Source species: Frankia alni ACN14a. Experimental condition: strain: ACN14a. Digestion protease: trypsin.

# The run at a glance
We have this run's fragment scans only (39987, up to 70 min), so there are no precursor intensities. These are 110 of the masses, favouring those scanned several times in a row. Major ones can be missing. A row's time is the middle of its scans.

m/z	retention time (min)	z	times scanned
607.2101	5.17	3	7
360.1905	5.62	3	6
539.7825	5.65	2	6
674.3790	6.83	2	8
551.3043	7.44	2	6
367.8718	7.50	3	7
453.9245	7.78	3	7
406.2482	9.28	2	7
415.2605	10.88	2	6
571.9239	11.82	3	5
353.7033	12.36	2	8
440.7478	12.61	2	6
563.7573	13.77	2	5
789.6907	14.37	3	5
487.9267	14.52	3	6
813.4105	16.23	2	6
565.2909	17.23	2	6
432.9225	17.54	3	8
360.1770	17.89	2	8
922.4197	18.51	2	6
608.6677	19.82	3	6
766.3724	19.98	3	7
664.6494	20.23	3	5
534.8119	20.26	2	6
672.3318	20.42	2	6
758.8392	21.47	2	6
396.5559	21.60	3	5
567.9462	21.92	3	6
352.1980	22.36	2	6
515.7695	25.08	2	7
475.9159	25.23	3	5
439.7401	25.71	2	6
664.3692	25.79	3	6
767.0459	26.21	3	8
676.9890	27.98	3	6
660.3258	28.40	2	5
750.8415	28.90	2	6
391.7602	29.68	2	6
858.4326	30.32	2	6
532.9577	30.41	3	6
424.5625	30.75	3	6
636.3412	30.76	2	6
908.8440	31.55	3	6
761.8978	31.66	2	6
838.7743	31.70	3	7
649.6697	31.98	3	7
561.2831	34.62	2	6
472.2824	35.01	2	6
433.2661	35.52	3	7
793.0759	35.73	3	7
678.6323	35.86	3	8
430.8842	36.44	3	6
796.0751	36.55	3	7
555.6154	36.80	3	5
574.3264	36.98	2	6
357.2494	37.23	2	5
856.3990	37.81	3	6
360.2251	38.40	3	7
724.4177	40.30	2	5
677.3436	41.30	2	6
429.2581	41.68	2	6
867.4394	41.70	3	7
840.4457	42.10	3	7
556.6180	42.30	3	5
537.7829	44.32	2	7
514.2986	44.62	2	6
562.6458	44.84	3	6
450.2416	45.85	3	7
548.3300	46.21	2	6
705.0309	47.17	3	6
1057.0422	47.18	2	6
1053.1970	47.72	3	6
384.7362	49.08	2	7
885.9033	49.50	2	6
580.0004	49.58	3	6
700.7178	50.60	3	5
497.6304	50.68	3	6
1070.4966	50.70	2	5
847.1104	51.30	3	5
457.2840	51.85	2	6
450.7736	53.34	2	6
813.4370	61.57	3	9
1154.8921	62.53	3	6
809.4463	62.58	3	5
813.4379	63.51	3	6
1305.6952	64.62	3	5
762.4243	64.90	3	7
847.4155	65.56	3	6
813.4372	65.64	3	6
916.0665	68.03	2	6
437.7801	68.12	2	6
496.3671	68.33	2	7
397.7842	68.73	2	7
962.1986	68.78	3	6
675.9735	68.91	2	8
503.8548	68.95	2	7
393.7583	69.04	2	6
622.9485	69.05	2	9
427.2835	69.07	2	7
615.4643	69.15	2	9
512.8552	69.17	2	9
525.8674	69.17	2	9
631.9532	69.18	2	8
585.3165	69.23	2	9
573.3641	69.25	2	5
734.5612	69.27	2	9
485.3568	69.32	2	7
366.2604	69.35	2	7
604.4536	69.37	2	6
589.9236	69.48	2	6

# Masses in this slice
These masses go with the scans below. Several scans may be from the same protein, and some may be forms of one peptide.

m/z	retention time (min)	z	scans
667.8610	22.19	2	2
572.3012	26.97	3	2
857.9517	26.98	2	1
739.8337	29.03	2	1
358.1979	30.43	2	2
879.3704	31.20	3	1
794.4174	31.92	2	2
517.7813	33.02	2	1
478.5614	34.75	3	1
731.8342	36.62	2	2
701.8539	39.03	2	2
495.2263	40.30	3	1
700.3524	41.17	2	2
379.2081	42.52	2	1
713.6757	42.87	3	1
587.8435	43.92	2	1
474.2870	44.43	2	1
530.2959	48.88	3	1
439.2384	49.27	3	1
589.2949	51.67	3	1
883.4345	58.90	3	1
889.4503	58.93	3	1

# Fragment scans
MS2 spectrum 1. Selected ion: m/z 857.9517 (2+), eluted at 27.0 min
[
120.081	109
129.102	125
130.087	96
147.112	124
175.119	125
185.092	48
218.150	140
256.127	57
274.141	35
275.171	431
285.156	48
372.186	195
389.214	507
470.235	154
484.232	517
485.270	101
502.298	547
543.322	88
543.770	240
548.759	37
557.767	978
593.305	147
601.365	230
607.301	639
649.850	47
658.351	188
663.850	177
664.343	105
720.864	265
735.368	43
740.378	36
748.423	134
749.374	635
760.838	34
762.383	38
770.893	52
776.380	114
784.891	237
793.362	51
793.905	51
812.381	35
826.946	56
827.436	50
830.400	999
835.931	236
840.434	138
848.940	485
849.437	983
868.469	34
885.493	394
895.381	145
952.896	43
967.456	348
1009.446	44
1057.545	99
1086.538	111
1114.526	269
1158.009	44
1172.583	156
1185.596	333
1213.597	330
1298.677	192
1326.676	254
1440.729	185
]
Annotation: 147.11 y1 | 218.15 y2 | 275.17 y3 | 389.21 y4 | 502.30 y5 | 601.37 y6 | 885.49 y8 | 1057.55 y10 | 274.14 b3 | 543.32 b5 | 658.35 b6 | 830.40 b8 | 967.46 b9 | 484.23 b9^2+ | 1114.53 b10 | 557.77 b10^2+ | 1213.60 b11 | 607.30 b11^2+ | 1326.68 b12 | 663.85 b12^2+ | 1440.73 b13 | 720.86 b13^2+ | 749.37 b14^2+ | 784.89 b15^2+ | 129.10 y1-H2O | 130.09 y1-NH3 | 372.19 y4-NH3 | 485.27 y5-NH3 | 868.47 y8-NH3 | 185.09 b2-H2O | 256.13 b3-H2O | 812.38 b8-H2O | 548.76 b10-H2O^2+ | 740.38 b14-H2O^2+ | 776.38 b15-NH3^2+ | 1086.54 a10 | 1185.60 a11 | 1298.68 a12 | 848.94 precursor-H2O^2+ | 849.44 precursor-NH3^2+ | 285.16 int(LNG) | 120.08 imm(F)
Candidate peptides:
  TTAIRDGDHFVLNGAK	confident, 99%

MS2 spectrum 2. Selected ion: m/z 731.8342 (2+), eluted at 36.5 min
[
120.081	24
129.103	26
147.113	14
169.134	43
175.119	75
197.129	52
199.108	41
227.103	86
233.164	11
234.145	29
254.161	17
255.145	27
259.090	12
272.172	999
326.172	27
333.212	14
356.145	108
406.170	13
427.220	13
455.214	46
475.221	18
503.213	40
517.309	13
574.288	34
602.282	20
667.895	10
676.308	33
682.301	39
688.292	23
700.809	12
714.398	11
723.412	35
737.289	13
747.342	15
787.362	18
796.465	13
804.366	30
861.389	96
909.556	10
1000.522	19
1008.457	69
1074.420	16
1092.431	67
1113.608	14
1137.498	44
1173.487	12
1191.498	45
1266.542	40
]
Annotation: 175.12 y1 | 272.17 y2 | 676.31 y6 | 747.34 y7 | 804.37 y8 | 861.39 y9 | 1008.46 y10 | 1137.50 y11 | 1266.54 y12 | 682.30 y13^2+ | 197.13 b2 | 326.17 b3 | 455.21 b4 | 602.28 b5 | 787.36 b8 | 1191.50 b12 | 254.16 y2-H2O | 255.15 y2-NH3 | 1173.49 b12-H2O | 169.13 a2 | 427.22 a4 | 574.29 a5 | 199.11 int(PE-CO) | 227.10 int(PE) | 259.09 int(EE) | 356.15 int(PEE) | 503.21 int(PEEF) | 120.08 imm(F)
Candidate peptides:
  VPEEFGGAGMTDPR	confident, 99%

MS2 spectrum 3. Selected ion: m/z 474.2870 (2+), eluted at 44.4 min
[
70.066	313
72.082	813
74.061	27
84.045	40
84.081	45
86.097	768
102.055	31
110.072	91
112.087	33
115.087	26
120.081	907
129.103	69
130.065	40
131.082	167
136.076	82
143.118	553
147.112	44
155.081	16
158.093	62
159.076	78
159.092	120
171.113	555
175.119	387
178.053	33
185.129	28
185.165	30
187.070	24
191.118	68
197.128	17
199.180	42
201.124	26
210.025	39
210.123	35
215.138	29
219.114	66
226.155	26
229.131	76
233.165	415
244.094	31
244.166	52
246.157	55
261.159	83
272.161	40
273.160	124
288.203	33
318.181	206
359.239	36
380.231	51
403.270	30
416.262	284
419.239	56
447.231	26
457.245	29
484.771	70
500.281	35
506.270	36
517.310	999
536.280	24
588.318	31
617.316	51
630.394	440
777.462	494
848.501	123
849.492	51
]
Annotation: 175.12 y1 | 246.16 y2 | 359.24 y3 | 416.26 y4 | 517.31 y5 | 630.39 y6 | 777.46 y7 | 848.50 y8 | 171.11 b2 | 318.18 b3 | 158.09 y1-NH3 | 229.13 y2-NH3 | 500.28 y5-NH3 | 380.23 y7-H2O^2+ | 143.12 a2 | 131.08 int(TG-CO) | 159.08 int(TG) | 185.13 int(IA) | 191.12 int(AF-CO) | 197.13 int(IT-H2O) | 215.14 int(IT) | 219.11 int(AF) | 233.17 int(FI-CO) | 261.16 int(FI) | 272.16 int(ITG) | 72.08 imm(V) | 74.06 imm(T) | 86.10 imm(L/I) | 112.09 imm(R-NH3) | 120.08 imm(F)
Candidate peptides:
  VAFITGIAR	confident, 99%

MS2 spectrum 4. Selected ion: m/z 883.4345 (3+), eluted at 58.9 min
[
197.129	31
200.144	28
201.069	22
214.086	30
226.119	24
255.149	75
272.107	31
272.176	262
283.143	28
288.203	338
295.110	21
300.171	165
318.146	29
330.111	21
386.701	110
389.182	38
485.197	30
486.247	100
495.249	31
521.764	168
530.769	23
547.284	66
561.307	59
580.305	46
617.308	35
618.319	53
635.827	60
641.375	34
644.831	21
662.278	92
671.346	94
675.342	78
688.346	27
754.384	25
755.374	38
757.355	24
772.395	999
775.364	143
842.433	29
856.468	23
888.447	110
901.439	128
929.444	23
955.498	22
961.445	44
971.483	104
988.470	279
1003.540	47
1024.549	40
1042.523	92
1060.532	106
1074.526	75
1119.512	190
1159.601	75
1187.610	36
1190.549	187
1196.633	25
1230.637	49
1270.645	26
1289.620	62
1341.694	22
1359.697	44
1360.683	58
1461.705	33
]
Annotation: 288.20 y2 | 547.28 y5 | 618.32 y6 | 675.34 y7 | 772.40 y8 | 386.70 y8^2+ | 901.44 y9 | 988.47 y10 | 1119.51 y11 | 1190.55 y12 | 1289.62 y13 | 1461.71 y15 | 300.17 b2 | 617.31 b5 | 688.35 b6 | 961.45 b9 | 1074.53 b10 | 1187.61 b11 | 1359.70 b13 | 754.38 y8-H2O | 755.37 y8-NH3 | 1270.65 b12-H2O | 1341.69 b13-H2O | 272.18 a2 | 226.12 int(PGA) | 283.14 int(PGAG) | 318.15 int(PGY) | 389.18 int(PGYA) | 485.20 int(PGAGSD)
Candidate peptides:
  WLPGYASGEIITAVAMSEPGAGSDLR	probable, 90%

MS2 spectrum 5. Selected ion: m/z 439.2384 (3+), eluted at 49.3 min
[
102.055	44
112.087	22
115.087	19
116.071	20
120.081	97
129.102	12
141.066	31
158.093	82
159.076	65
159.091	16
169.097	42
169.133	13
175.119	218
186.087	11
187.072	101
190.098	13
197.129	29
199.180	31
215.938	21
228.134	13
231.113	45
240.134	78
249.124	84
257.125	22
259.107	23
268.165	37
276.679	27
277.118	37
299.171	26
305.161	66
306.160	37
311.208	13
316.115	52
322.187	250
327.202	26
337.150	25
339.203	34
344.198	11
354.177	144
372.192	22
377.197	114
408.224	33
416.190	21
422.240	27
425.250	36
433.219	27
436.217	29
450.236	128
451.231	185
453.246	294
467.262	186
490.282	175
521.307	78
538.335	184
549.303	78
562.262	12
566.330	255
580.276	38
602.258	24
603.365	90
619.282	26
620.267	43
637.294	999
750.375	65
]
Annotation: 175.12 y1 | 322.19 y2 | 451.23 y3 | 580.28 y4 | 637.29 y5 | 750.38 y6 | 197.13 b2 | 268.17 b3 | 339.20 b4 | 453.25 b5 | 566.33 b6 | 158.09 y1-NH3 | 305.16 y2-NH3 | 433.22 y3-H2O | 562.26 y4-H2O | 619.28 y5-H2O | 620.27 y5-NH3 | 436.22 b5-NH3 | 549.30 b6-NH3 | 169.13 a2 | 311.21 a4 | 425.25 a5 | 538.34 a6 | 159.08 int(GE-CO) | 169.10 int(PA) | 186.09 int(AN) | 187.07 int(GE) | 228.13 int(NL) | 240.13 int(PAA) | 249.12 int(EF-CO) | 257.13 int(AAN) | 259.11 int(EF-H2O) | 277.12 int(EF) | 299.17 int(ANL) | 316.12 int(GEE) | 354.18 int(PAAN) | 467.26 int(PAANL) | 102.06 imm(E) | 112.09 imm(R-NH3) | 120.08 imm(F)
Candidate peptides:
  VPAANLIGEEFR	confident, 99%

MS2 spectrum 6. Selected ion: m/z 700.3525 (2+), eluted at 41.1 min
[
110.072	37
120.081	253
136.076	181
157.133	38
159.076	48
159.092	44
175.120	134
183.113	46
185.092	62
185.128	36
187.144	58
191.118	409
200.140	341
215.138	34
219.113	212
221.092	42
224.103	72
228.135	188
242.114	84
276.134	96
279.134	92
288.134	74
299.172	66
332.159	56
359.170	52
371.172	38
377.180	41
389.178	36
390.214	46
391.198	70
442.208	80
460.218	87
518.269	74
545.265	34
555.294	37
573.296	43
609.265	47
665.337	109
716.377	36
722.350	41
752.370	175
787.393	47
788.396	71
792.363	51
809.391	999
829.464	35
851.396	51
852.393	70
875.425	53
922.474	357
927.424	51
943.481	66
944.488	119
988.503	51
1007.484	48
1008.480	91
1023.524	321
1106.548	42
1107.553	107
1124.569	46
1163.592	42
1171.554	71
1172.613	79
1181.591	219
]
Annotation: 175.12 y1 | 390.21 y3 | 518.27 y4 | 665.34 y5 | 752.37 y6 | 809.39 y7 | 922.47 y8 | 1023.52 y9 | 1124.57 y10 | 1181.59 y11 | 219.11 b2 | 276.13 b3 | 377.18 b4 | 792.36 y7-NH3 | 1107.55 y10-NH3 | 359.17 b4-H2O | 460.22 b5-H2O | 191.12 a2 | 159.08 int(GT) | 187.14 int(TI-CO) | 215.14 int(TI) | 120.08 imm(F)
Candidate peptides:
  AFGTTIGSFQNTR	confident, 99%
Apparently also in the isolation window: NLYGVELSEM[Oxidation]AR (2+), giving 228.14 b2 | 391.20 b3 | 609.27 y5 | 722.35 y6 | 851.40 y7 | 1007.48 y9

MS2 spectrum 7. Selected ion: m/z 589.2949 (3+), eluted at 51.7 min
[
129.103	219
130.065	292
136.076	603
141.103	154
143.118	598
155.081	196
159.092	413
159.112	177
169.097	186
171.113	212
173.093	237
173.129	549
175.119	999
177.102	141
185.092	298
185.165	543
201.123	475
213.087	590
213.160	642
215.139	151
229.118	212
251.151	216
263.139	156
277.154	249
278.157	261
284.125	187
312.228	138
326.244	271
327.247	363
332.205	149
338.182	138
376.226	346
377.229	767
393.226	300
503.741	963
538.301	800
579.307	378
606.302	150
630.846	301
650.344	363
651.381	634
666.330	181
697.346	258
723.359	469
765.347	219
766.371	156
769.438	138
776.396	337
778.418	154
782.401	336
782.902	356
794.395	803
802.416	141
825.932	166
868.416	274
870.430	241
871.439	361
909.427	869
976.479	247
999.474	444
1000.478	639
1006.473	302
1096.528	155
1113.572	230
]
Annotation: no ion series assigned
Candidate peptides: unassigned

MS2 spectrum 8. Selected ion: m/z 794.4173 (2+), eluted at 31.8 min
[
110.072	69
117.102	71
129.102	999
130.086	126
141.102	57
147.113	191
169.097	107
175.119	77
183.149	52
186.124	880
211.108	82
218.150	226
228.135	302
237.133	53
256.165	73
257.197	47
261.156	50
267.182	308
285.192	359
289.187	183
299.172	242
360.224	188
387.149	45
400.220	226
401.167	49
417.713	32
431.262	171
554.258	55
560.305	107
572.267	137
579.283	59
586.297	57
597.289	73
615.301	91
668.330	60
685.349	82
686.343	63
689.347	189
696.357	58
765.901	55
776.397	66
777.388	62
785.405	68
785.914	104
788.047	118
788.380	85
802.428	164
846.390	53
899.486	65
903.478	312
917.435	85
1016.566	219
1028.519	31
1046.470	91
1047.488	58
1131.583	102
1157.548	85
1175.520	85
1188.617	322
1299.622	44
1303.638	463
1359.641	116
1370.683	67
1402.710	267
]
Annotation: 147.11 y1 | 218.15 y2 | 289.19 y3 | 360.22 y4 | 431.26 y5 | 560.31 y6 | 689.35 y7 | 802.43 y8 | 903.48 y9 | 1016.57 y10 | 1131.58 y11 | 1188.62 y12 | 1303.64 y13 | 1402.71 y14 | 765.90 y15^2+ | 186.12 b2 | 285.19 b3 | 400.22 b4 | 572.27 b6 | 685.35 b7 | 899.49 b9 | 1028.52 b10 | 579.28 b11^2+ | 1370.68 b14 | 129.10 y1-H2O | 130.09 y1-NH3 | 586.30 y12-NH3^2+ | 169.10 b2-NH3 | 267.18 b3-H2O | 554.26 b6-H2O | 668.33 b7-NH3 | 257.20 a3 | 785.41 precursor-H2O^2+ | 785.91 precursor-NH3^2+ | 387.15 int(VDGD) | 401.17 int(DGDL)
Candidate peptides:
  GKVDGDLTIEEAAAAK	confident, 99%

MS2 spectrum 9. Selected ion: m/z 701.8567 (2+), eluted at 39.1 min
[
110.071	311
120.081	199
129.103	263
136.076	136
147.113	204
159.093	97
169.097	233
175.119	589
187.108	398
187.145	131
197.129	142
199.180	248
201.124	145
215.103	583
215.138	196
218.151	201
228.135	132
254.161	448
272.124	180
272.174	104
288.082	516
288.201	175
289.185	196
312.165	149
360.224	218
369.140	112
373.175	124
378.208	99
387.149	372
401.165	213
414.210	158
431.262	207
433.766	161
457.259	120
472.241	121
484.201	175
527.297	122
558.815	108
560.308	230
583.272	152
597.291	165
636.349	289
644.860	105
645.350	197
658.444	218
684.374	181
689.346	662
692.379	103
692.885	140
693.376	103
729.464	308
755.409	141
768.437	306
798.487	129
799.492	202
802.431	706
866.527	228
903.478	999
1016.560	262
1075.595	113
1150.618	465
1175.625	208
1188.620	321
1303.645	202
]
Against scan 8, the neutral mass is about 185.12 Da lighter. Shared peaks include scan 8's y5, y6, y7, y8, y9, y10, y12 and y13. Moved by the same mass: that scan's b4 to 215.10 (b2 here), b6 to 387.15 (b4 here).
Annotation: 147.11 y1 | 218.15 y2 | 289.19 y3 | 360.22 y4 | 431.26 y5 | 560.31 y6 | 689.35 y7 | 802.43 y8 | 903.48 y9 | 1016.56 y10 | 1188.62 y12 | 1303.65 y13 | 215.10 b2 | 272.12 b3 | 387.15 b4 | 129.10 y1-H2O | 201.12 y2-NH3 | 369.14 b4-H2O | 583.27 b6-H2O | 187.11 a2 | 187.15 int(LT-CO) | 197.13 int(LT-H2O) | 215.14 int(LT) | 288.08 int(DGD) | 401.17 int(DGDL)
Candidate peptides:
  VDGDLTIEEAAAAK	confident, 99%

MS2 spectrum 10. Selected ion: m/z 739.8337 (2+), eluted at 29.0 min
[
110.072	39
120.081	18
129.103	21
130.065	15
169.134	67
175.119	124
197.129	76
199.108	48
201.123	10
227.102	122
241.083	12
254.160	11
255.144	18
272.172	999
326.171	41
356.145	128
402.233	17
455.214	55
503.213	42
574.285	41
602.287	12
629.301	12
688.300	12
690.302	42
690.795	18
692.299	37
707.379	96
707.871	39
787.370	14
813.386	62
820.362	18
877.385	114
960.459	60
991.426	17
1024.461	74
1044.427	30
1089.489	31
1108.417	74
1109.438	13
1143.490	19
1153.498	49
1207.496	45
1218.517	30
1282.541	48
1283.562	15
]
Against scan 2, this peptide measures about 16.00 Da heavier. The peaks in common include scan 2's b2, b3, b4, b5, b8, y1 and y2. Moved by the same mass: scan 2's b12 to 1207.50, y6 to 692.30, y8 to 820.36, y9 to 877.39, y10 to 1024.46.
Annotation: 175.12 y1 | 272.17 y2 | 692.30 y6 | 820.36 y8 | 877.39 y9 | 1024.46 y10 | 1153.50 y11 | 1282.54 y12 | 690.30 y13^2+ | 197.13 b2 | 326.17 b3 | 455.21 b4 | 602.29 b5 | 787.37 b8 | 991.43 b10 | 1207.50 b12 | 254.16 y2-H2O | 255.14 y2-NH3 | 813.39 y9-CH4SO | 960.46 y10-CH4SO | 169.13 a2 | 574.29 a5 | 199.11 int(PE-CO) | 227.10 int(PE) | 356.15 int(PEE) | 503.21 int(PEEF) | 120.08 imm(F)
Candidate peptides:
  VPEEFGGAGM[Oxidation]TDPR	confident, 99%

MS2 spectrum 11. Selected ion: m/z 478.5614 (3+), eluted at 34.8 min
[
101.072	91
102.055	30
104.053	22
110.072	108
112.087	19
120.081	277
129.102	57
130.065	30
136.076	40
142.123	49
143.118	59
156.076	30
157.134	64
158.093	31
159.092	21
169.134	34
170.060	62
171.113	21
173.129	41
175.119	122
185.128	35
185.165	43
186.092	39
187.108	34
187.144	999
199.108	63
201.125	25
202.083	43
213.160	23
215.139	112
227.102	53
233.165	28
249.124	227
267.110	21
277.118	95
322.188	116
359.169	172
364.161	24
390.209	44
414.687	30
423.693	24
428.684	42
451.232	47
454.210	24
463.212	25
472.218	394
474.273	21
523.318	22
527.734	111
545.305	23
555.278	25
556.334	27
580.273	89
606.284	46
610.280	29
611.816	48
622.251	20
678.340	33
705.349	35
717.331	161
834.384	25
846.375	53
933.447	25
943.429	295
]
Annotation: 175.12 y1 | 322.19 y2 | 451.23 y3 | 580.27 y4 | 359.17 y5^2+ | 846.38 y6 | 423.69 y6^2+ | 943.43 y7 | 472.22 y7^2+ | 215.14 b2 | 158.09 y1-NH3 | 414.69 y6-H2O^2+ | 463.21 y7-H2O^2+ | 527.73 y8-H2O^2+ | 187.14 a2 | 199.11 int(EP-CO) | 227.10 int(EP) | 249.12 int(FE-CO) | 267.11 int(EH) | 277.12 int(FE) | 364.16 int(PEH) | 622.25 int(PEHEE) | 102.06 imm(E) | 110.07 imm(H) | 112.09 imm(R-NH3) | 120.08 imm(F)
Candidate peptides:
  TIFEPEHEEFR	confident, 99%

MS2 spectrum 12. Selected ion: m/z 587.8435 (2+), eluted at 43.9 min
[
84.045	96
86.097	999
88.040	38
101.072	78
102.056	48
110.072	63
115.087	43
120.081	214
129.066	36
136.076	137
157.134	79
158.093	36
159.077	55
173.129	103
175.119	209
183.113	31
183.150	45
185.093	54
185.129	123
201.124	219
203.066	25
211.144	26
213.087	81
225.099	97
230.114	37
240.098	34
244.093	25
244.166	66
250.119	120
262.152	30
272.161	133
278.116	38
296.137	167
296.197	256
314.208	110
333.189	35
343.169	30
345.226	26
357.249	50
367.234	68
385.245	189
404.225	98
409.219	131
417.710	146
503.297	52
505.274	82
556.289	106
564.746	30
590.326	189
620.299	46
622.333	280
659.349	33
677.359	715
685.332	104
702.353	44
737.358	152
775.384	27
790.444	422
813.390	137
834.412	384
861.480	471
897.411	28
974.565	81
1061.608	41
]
Annotation: 175.12 y1 | 333.19 y3 | 404.23 y4 | 503.30 y5 | 590.33 y6 | 677.36 y7 | 790.44 y8 | 861.48 y9 | 974.57 y10 | 201.12 b2 | 314.21 b3 | 385.25 b4 | 158.09 y1-NH3 | 659.35 y7-H2O | 183.11 b2-H2O | 296.20 b3-H2O | 367.23 b4-H2O | 173.13 a2 | 357.25 a4 | 157.13 int(IA-CO) | 159.08 int(AS) | 185.13 int(IA) | 230.11 int(ASA) | 272.16 int(SIA) | 86.10 imm(L/I)
Candidate peptides:
  LSIAISSVASAR	confident, 99%

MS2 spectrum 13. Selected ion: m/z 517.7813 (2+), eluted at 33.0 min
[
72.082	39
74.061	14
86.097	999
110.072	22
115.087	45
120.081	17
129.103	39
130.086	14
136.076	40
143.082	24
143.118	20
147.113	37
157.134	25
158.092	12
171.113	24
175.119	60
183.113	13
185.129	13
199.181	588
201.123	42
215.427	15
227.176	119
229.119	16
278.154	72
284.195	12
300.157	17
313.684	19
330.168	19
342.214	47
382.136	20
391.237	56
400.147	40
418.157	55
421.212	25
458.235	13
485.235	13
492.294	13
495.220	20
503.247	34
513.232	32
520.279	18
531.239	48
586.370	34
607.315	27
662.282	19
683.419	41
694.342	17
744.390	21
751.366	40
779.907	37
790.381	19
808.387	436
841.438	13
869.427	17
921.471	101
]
Annotation: 147.11 y1 | 278.15 y2 | 391.24 y3 | 520.28 y4 | 607.32 y5 | 694.34 y6 | 751.37 y7 | 808.39 y8 | 921.47 y9 | 227.18 b2 | 284.20 b3 | 129.10 y1-H2O | 130.09 y1-NH3 | 790.38 y8-H2O | 199.18 a2 | 143.12 int(LG-CO) | 171.11 int(LG) | 330.17 int(SEI) | 86.10 imm(L/I)
Candidate peptides:
  ILGGSSEIMK	confident, 99%

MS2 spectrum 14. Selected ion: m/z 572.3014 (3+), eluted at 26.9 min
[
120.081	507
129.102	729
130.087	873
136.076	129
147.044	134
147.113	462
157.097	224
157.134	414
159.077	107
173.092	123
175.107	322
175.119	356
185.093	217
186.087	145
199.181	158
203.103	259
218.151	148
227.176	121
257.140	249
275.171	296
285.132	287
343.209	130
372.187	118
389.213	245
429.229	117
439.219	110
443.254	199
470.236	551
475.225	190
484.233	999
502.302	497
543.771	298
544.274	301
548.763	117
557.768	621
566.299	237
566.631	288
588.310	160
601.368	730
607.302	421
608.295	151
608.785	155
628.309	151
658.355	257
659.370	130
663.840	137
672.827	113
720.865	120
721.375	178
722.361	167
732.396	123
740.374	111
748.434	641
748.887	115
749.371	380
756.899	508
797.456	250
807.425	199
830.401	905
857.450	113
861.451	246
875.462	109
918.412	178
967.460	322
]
Same neutral mass as scan 1, at another charge and at about the same time. The peaks in common include that scan's b13^2+, b14^2+, y1, y2, y3, y4, y5 and y6.
Annotation: 147.11 y1 | 218.15 y2 | 275.17 y3 | 389.21 y4 | 502.30 y5 | 601.37 y6 | 748.43 y7 | 443.25 y8^2+ | 721.38 y13^2+ | 756.90 y14^2+ | 807.43 y15^2+ | 203.10 b2 | 658.36 b6 | 830.40 b8 | 967.46 b9 | 484.23 b9^2+ | 557.77 b10^2+ | 607.30 b11^2+ | 663.84 b12^2+ | 720.87 b13^2+ | 749.37 b14^2+ | 129.10 y1-H2O | 130.09 y1-NH3 | 372.19 y4-NH3 | 185.09 b2-H2O | 475.23 b9-H2O^2+ | 548.76 b10-H2O^2+ | 740.37 b14-H2O^2+ | 175.11 a2 | 566.30 precursor-H2O^3+ | 566.63 precursor-NH3^3+ | 173.09 int(TA) | 257.14 int(HF-CO) | 285.13 int(HF) | 120.08 imm(F)
Candidate peptides:
  TTAIRDGDHFVLNGAK	confident, 99%

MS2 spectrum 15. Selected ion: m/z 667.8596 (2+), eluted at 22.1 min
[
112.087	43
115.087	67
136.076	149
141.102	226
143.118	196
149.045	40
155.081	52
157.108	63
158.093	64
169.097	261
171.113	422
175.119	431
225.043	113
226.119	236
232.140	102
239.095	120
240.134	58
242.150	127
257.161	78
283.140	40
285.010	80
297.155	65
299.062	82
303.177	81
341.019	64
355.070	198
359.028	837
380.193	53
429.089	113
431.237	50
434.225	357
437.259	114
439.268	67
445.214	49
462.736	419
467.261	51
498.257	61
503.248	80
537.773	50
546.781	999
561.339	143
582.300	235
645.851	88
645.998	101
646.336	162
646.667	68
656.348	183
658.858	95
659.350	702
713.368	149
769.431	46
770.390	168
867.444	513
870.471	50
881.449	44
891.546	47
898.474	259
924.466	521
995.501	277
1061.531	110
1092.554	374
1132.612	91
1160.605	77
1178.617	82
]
Annotation: 175.12 y1 | 232.14 y2 | 303.18 y3 | 431.24 y4 | 656.35 y6 | 713.37 y7 | 770.39 y8 | 867.44 y9 | 434.23 y9^2+ | 924.47 y10 | 462.74 y10^2+ | 995.50 y11 | 498.26 y11^2+ | 1092.55 y12 | 546.78 y12^2+ | 582.30 y13^2+ | 171.11 b2 | 242.15 b3 | 467.26 b6 | 157.11 y1-H2O | 158.09 y1-NH3 | 143.12 a2 | 439.27 a6 | 141.10 int(AP-CO) | 155.08 int(GP) | 169.10 int(AP) | 226.12 int(PQ) | 240.13 int(APA) | 283.14 int(GPQ) | 297.16 int(APAG) | 380.19 int(PAGPG) | 112.09 imm(R-NH3)
Candidate peptides:
  GIAPAGPGGPQQAGR at M+1	probable, 90%
Apparently also in the isolation window: RAQQLTAEYVR (2+), giving 769.43 b7 | 898.47 b8 | 1061.53 b9 | 1160.61 b10 | 1178.62 y10

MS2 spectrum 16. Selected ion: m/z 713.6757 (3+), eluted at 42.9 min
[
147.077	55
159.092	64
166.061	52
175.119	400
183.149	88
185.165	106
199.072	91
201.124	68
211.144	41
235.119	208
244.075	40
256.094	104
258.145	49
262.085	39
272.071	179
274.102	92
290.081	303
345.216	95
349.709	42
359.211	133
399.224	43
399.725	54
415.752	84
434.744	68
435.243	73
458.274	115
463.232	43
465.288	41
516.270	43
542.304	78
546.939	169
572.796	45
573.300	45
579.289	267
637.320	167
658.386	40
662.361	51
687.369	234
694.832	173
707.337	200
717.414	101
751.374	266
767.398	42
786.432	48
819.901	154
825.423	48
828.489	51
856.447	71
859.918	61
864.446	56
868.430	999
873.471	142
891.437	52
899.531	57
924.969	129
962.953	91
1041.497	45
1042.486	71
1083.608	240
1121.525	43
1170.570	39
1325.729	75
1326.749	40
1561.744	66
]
Annotation: 175.12 y1 | 572.80 y9^2+ | 637.32 y10^2+ | 694.83 y11^2+ | 751.37 y12^2+ | 819.90 y13^2+ | 868.43 y14^2+ | 579.29 y14^3+ | 924.97 y15^2+ | 290.08 b2 | 859.92 y14-NH3^2+ | 272.07 b2-H2O | 262.09 a2 | 707.34 precursor-H2O^3+ | 183.15 int(LP-CO) | 211.14 int(LP) | 235.12 int(PH) | 463.23 int(PHID) | 159.09 imm(W) | 573.30 y9^2+ M+1
Candidate peptides:
  EC[Carbamidomethyl]LPHIDEWERNGIVDR at M+1	confident, 99%

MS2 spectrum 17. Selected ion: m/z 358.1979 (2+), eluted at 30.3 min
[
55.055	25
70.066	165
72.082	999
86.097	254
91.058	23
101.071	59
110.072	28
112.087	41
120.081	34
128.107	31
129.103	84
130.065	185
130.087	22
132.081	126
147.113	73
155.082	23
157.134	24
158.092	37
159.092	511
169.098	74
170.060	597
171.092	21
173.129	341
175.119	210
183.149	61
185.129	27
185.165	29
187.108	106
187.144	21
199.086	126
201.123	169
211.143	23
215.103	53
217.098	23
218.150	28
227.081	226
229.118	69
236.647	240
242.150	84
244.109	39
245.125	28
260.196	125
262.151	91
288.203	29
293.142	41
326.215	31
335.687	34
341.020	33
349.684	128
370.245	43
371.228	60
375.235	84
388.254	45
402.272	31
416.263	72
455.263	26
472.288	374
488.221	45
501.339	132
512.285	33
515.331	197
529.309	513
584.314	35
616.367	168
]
Annotation: no ion series assigned
Candidate peptides: no peptide assigned

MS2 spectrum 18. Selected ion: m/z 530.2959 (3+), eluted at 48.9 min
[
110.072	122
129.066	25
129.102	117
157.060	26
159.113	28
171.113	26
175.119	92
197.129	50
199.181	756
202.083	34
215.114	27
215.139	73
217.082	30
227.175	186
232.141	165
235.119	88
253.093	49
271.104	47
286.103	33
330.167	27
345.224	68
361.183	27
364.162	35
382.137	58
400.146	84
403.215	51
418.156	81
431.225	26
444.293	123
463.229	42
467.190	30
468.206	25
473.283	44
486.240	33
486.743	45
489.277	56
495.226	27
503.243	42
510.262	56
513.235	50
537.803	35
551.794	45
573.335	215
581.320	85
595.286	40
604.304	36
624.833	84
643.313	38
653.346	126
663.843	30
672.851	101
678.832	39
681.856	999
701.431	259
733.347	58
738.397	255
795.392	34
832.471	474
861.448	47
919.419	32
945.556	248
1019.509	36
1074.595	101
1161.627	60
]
Relative to scan 13, the neutral mass is about 554.32 Da heavier. Shared peaks include scan 13's b2. Moved by the same mass: scan 13's y1 to 701.43 (y6 here), y2 to 832.47 (y7 here), y3 to 945.56 (y8 here), y4 to 1074.60 (y9 here), y5 to 1161.63 (y10 here).
Annotation: 175.12 y1 | 232.14 y2 | 345.22 y3 | 444.29 y4 | 573.34 y5 | 701.43 y6 | 832.47 y7 | 945.56 y8 | 473.28 y8^2+ | 1074.60 y9 | 537.80 y9^2+ | 1161.63 y10 | 581.32 y10^2+ | 624.83 y11^2+ | 653.35 y12^2+ | 681.86 y13^2+ | 738.40 y14^2+ | 227.18 b2 | 215.11 y2-NH3 | 672.85 y13-H2O^2+ | 199.18 a2 | 171.11 int(LG) | 202.08 int(GGS) | 217.08 int(SE) | 330.17 int(SEI)
Candidate peptides:
  ILGGSSEIMKEVIGR	confident, 99%

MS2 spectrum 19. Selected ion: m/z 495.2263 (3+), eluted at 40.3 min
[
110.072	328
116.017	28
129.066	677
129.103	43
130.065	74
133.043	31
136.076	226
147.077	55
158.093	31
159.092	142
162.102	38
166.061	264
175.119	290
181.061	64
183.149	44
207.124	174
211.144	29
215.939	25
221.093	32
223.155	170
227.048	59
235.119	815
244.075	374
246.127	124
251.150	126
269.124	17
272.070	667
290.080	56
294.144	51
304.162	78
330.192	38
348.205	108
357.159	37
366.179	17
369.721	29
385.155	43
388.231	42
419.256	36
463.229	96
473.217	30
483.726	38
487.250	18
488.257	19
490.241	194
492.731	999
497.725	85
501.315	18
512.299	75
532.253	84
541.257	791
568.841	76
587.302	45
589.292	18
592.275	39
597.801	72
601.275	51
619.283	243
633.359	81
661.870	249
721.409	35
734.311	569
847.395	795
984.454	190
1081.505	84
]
Annotation: 175.12 y1 | 304.16 y2 | 490.24 y3 | 619.28 y4 | 734.31 y5 | 847.40 y6 | 984.45 y7 | 492.73 y7^2+ | 1081.51 y8 | 541.26 y8^2+ | 597.80 y9^2+ | 290.08 b2 | 158.09 y1-NH3 | 473.22 y3-NH3 | 601.28 y4-H2O | 483.73 y7-H2O^2+ | 532.25 y8-H2O^2+ | 272.07 b2-H2O | 385.16 b3-H2O | 183.15 int(LP-CO) | 207.12 int(PH-CO) | 211.14 int(LP) | 223.16 int(HI-CO) | 235.12 int(PH) | 251.15 int(HI) | 348.21 int(LPH) | 366.18 int(HID) | 463.23 int(PHID) | 592.28 int(PHIDE) | 110.07 imm(H) | 133.04 imm(C(cam)) | 159.09 imm(W)
Candidate peptides:
  EC[Carbamidomethyl]LPHIDEWER	confident, 99%

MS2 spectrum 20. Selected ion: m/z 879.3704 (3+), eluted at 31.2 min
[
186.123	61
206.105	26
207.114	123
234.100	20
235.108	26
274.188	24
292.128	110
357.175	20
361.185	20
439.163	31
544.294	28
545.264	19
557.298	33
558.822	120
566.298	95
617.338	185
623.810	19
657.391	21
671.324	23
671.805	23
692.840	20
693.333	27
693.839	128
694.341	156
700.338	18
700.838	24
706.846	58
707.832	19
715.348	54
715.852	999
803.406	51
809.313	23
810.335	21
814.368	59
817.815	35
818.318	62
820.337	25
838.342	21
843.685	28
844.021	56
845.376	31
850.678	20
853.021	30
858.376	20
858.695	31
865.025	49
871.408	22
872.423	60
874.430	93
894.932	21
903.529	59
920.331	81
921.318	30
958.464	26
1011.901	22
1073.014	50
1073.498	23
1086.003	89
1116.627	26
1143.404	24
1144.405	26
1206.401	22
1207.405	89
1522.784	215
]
Annotation: no ion series assigned
Candidate peptides: unidentified

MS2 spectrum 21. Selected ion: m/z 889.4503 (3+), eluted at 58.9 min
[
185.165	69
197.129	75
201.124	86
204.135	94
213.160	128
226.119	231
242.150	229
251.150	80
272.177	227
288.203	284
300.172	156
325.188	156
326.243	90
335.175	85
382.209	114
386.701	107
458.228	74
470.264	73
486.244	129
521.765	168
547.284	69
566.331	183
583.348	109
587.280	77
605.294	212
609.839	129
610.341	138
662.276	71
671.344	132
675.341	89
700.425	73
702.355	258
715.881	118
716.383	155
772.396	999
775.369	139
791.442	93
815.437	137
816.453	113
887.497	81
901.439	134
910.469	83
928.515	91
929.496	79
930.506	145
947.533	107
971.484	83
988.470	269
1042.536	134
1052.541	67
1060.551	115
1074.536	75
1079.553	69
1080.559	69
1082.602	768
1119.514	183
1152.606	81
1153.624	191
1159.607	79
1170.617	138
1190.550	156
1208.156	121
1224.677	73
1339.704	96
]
Annotation: 288.20 y2 | 547.28 y5 | 675.34 y7 | 772.40 y8 | 386.70 y8^2+ | 901.44 y9 | 988.47 y10 | 1119.51 y11 | 1190.55 y12 | 300.17 b2 | 272.18 a2 | 226.12 int(PGA) | 242.15 int(AVA)
Candidate peptides:
  WLP[Oxidation]GYASGEIITAVAMSEPGAGSDLR at M+2	likely, 65%
  W[Oxidation]LPGYASGEIITAVAMSEPGAGSDLR at M+2	unlikely, 15%
  WLPGYASGEIITAVAM[Oxidation]SEPGAGSDLR at M+2	unlikely, 10%
The fragments leave the site open.

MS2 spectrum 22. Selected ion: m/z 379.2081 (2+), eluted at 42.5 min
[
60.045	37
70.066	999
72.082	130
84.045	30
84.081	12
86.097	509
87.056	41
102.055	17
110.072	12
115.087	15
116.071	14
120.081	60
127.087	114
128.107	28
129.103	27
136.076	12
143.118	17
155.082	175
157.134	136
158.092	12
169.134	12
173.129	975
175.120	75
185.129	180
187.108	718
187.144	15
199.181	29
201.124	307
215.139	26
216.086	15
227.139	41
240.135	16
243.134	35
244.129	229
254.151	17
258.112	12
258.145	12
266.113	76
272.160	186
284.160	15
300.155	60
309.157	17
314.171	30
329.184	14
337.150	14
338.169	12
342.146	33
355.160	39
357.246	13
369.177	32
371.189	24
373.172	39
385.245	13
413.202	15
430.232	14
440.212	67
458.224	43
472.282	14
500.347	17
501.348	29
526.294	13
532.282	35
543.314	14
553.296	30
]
Annotation: 187.11 y2 | 244.13 y3 | 373.17 y4 | 201.12 b2 | 272.16 b3 | 385.25 b4 | 355.16 y4-H2O | 254.15 b3-H2O | 553.30 b6-H2O | 60.05 a1 | 173.13 a2 | 127.09 int(GP-CO) | 155.08 int(GP) | 157.13 int(LA-CO) | 185.13 int(LA) | 215.14 int(LE-CO) | 243.13 int(LE) | 300.16 int(LEG) | 314.17 int(ALE) | 70.07 imm(P) | 84.05 imm(E-H2O) | 86.10 imm(L/I) | 102.06 imm(E)
Candidate peptides:
  SLALEGPA	confident, 99%

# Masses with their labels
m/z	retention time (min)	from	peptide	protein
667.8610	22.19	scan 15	GIAPAGPGGPQQAGR at M+1	HTH cro/C1-type domain-containing protein (Q0RNT7)
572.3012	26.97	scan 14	TTAIRDGDHFVLNGAK	Acyl-CoA dehydrogenase, long-chain specific (LCAD) (Q0RN78)
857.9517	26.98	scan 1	TTAIRDGDHFVLNGAK	Acyl-CoA dehydrogenase, long-chain specific (LCAD) (Q0RN78)
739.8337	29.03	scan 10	VPEEFGGAGM[Oxidation]TDPR	Acyl-CoA dehydrogenase, long-chain specific (LCAD) (Q0RN78)
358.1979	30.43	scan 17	unknown	-
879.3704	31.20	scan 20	unknown	-
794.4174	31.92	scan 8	GKVDGDLTIEEAAAAK	Acyl-CoA dehydrogenase, long-chain specific (LCAD) (Q0RN78)
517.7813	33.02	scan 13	ILGGSSEIMK	Acyl-CoA dehydrogenase, long-chain specific (LCAD) (Q0RN78)
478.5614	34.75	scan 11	TIFEPEHEEFR	Acyl-CoA dehydrogenase, long-chain specific (LCAD) (Q0RN78)
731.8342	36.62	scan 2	VPEEFGGAGMTDPR	Acyl-CoA dehydrogenase, long-chain specific (LCAD) (Q0RN78)
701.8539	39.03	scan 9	VDGDLTIEEAAAAK	Acyl-CoA dehydrogenase, long-chain specific (LCAD) (Q0RN78)
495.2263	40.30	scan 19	EC[Carbamidomethyl]LPHIDEWER	Acyl-CoA dehydrogenase, long-chain specific (LCAD) (Q0RN78)
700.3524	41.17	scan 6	AFGTTIGSFQNTR	Acyl-CoA dehydrogenase, long-chain specific (LCAD) (Q0RN78)
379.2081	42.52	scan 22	SLALEGPA	Acyl-CoA dehydrogenase, long-chain specific (LCAD) (Q0RN78)
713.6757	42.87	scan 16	EC[Carbamidomethyl]LPHIDEWERNGIVDR at M+1	Acyl-CoA dehydrogenase, long-chain specific (LCAD) (Q0RN78)
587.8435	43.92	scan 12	LSIAISSVASAR	Acyl-CoA dehydrogenase, long-chain specific (LCAD) (Q0RN78)
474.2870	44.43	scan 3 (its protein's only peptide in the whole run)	VAFITGIAR	Oxidoreductase, short-chain alcohol dehydrogenase family (Q0RGN6) (rests on one peptide)
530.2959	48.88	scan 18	ILGGSSEIMKEVIGR	Acyl-CoA dehydrogenase, long-chain specific (LCAD) (Q0RN78)
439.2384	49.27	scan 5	VPAANLIGEEFR	Acyl-CoA dehydrogenase, long-chain specific (LCAD) (Q0RN78)
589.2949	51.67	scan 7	unknown	-
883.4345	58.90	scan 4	WLPGYASGEIITAVAMSEPGAGSDLR	Acyl-CoA dehydrogenase, long-chain specific (LCAD) (Q0RN78)
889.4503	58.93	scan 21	WLP[Oxidation]GYASGEIITAVAMSEPGAGSDLR at M+2 (site uncertain)	Acyl-CoA dehydrogenase, long-chain specific (LCAD) (Q0RN78)

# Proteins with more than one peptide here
- Scans 1, 2, 4, 5, 6, 8, 9, 10, 11, 12, 13, 14, 16, 18, 19, 21 and 22: 14 peptides of Acyl-CoA dehydrogenase, long-chain specific (LCAD) (FRAAL2362, Q0RN78). These scans cover residues 4-14, 24-40, 56-69, 111-136, 140-155, 220-231, 245-256, 271-283, 306-321 and 362-384 of its 384 residues.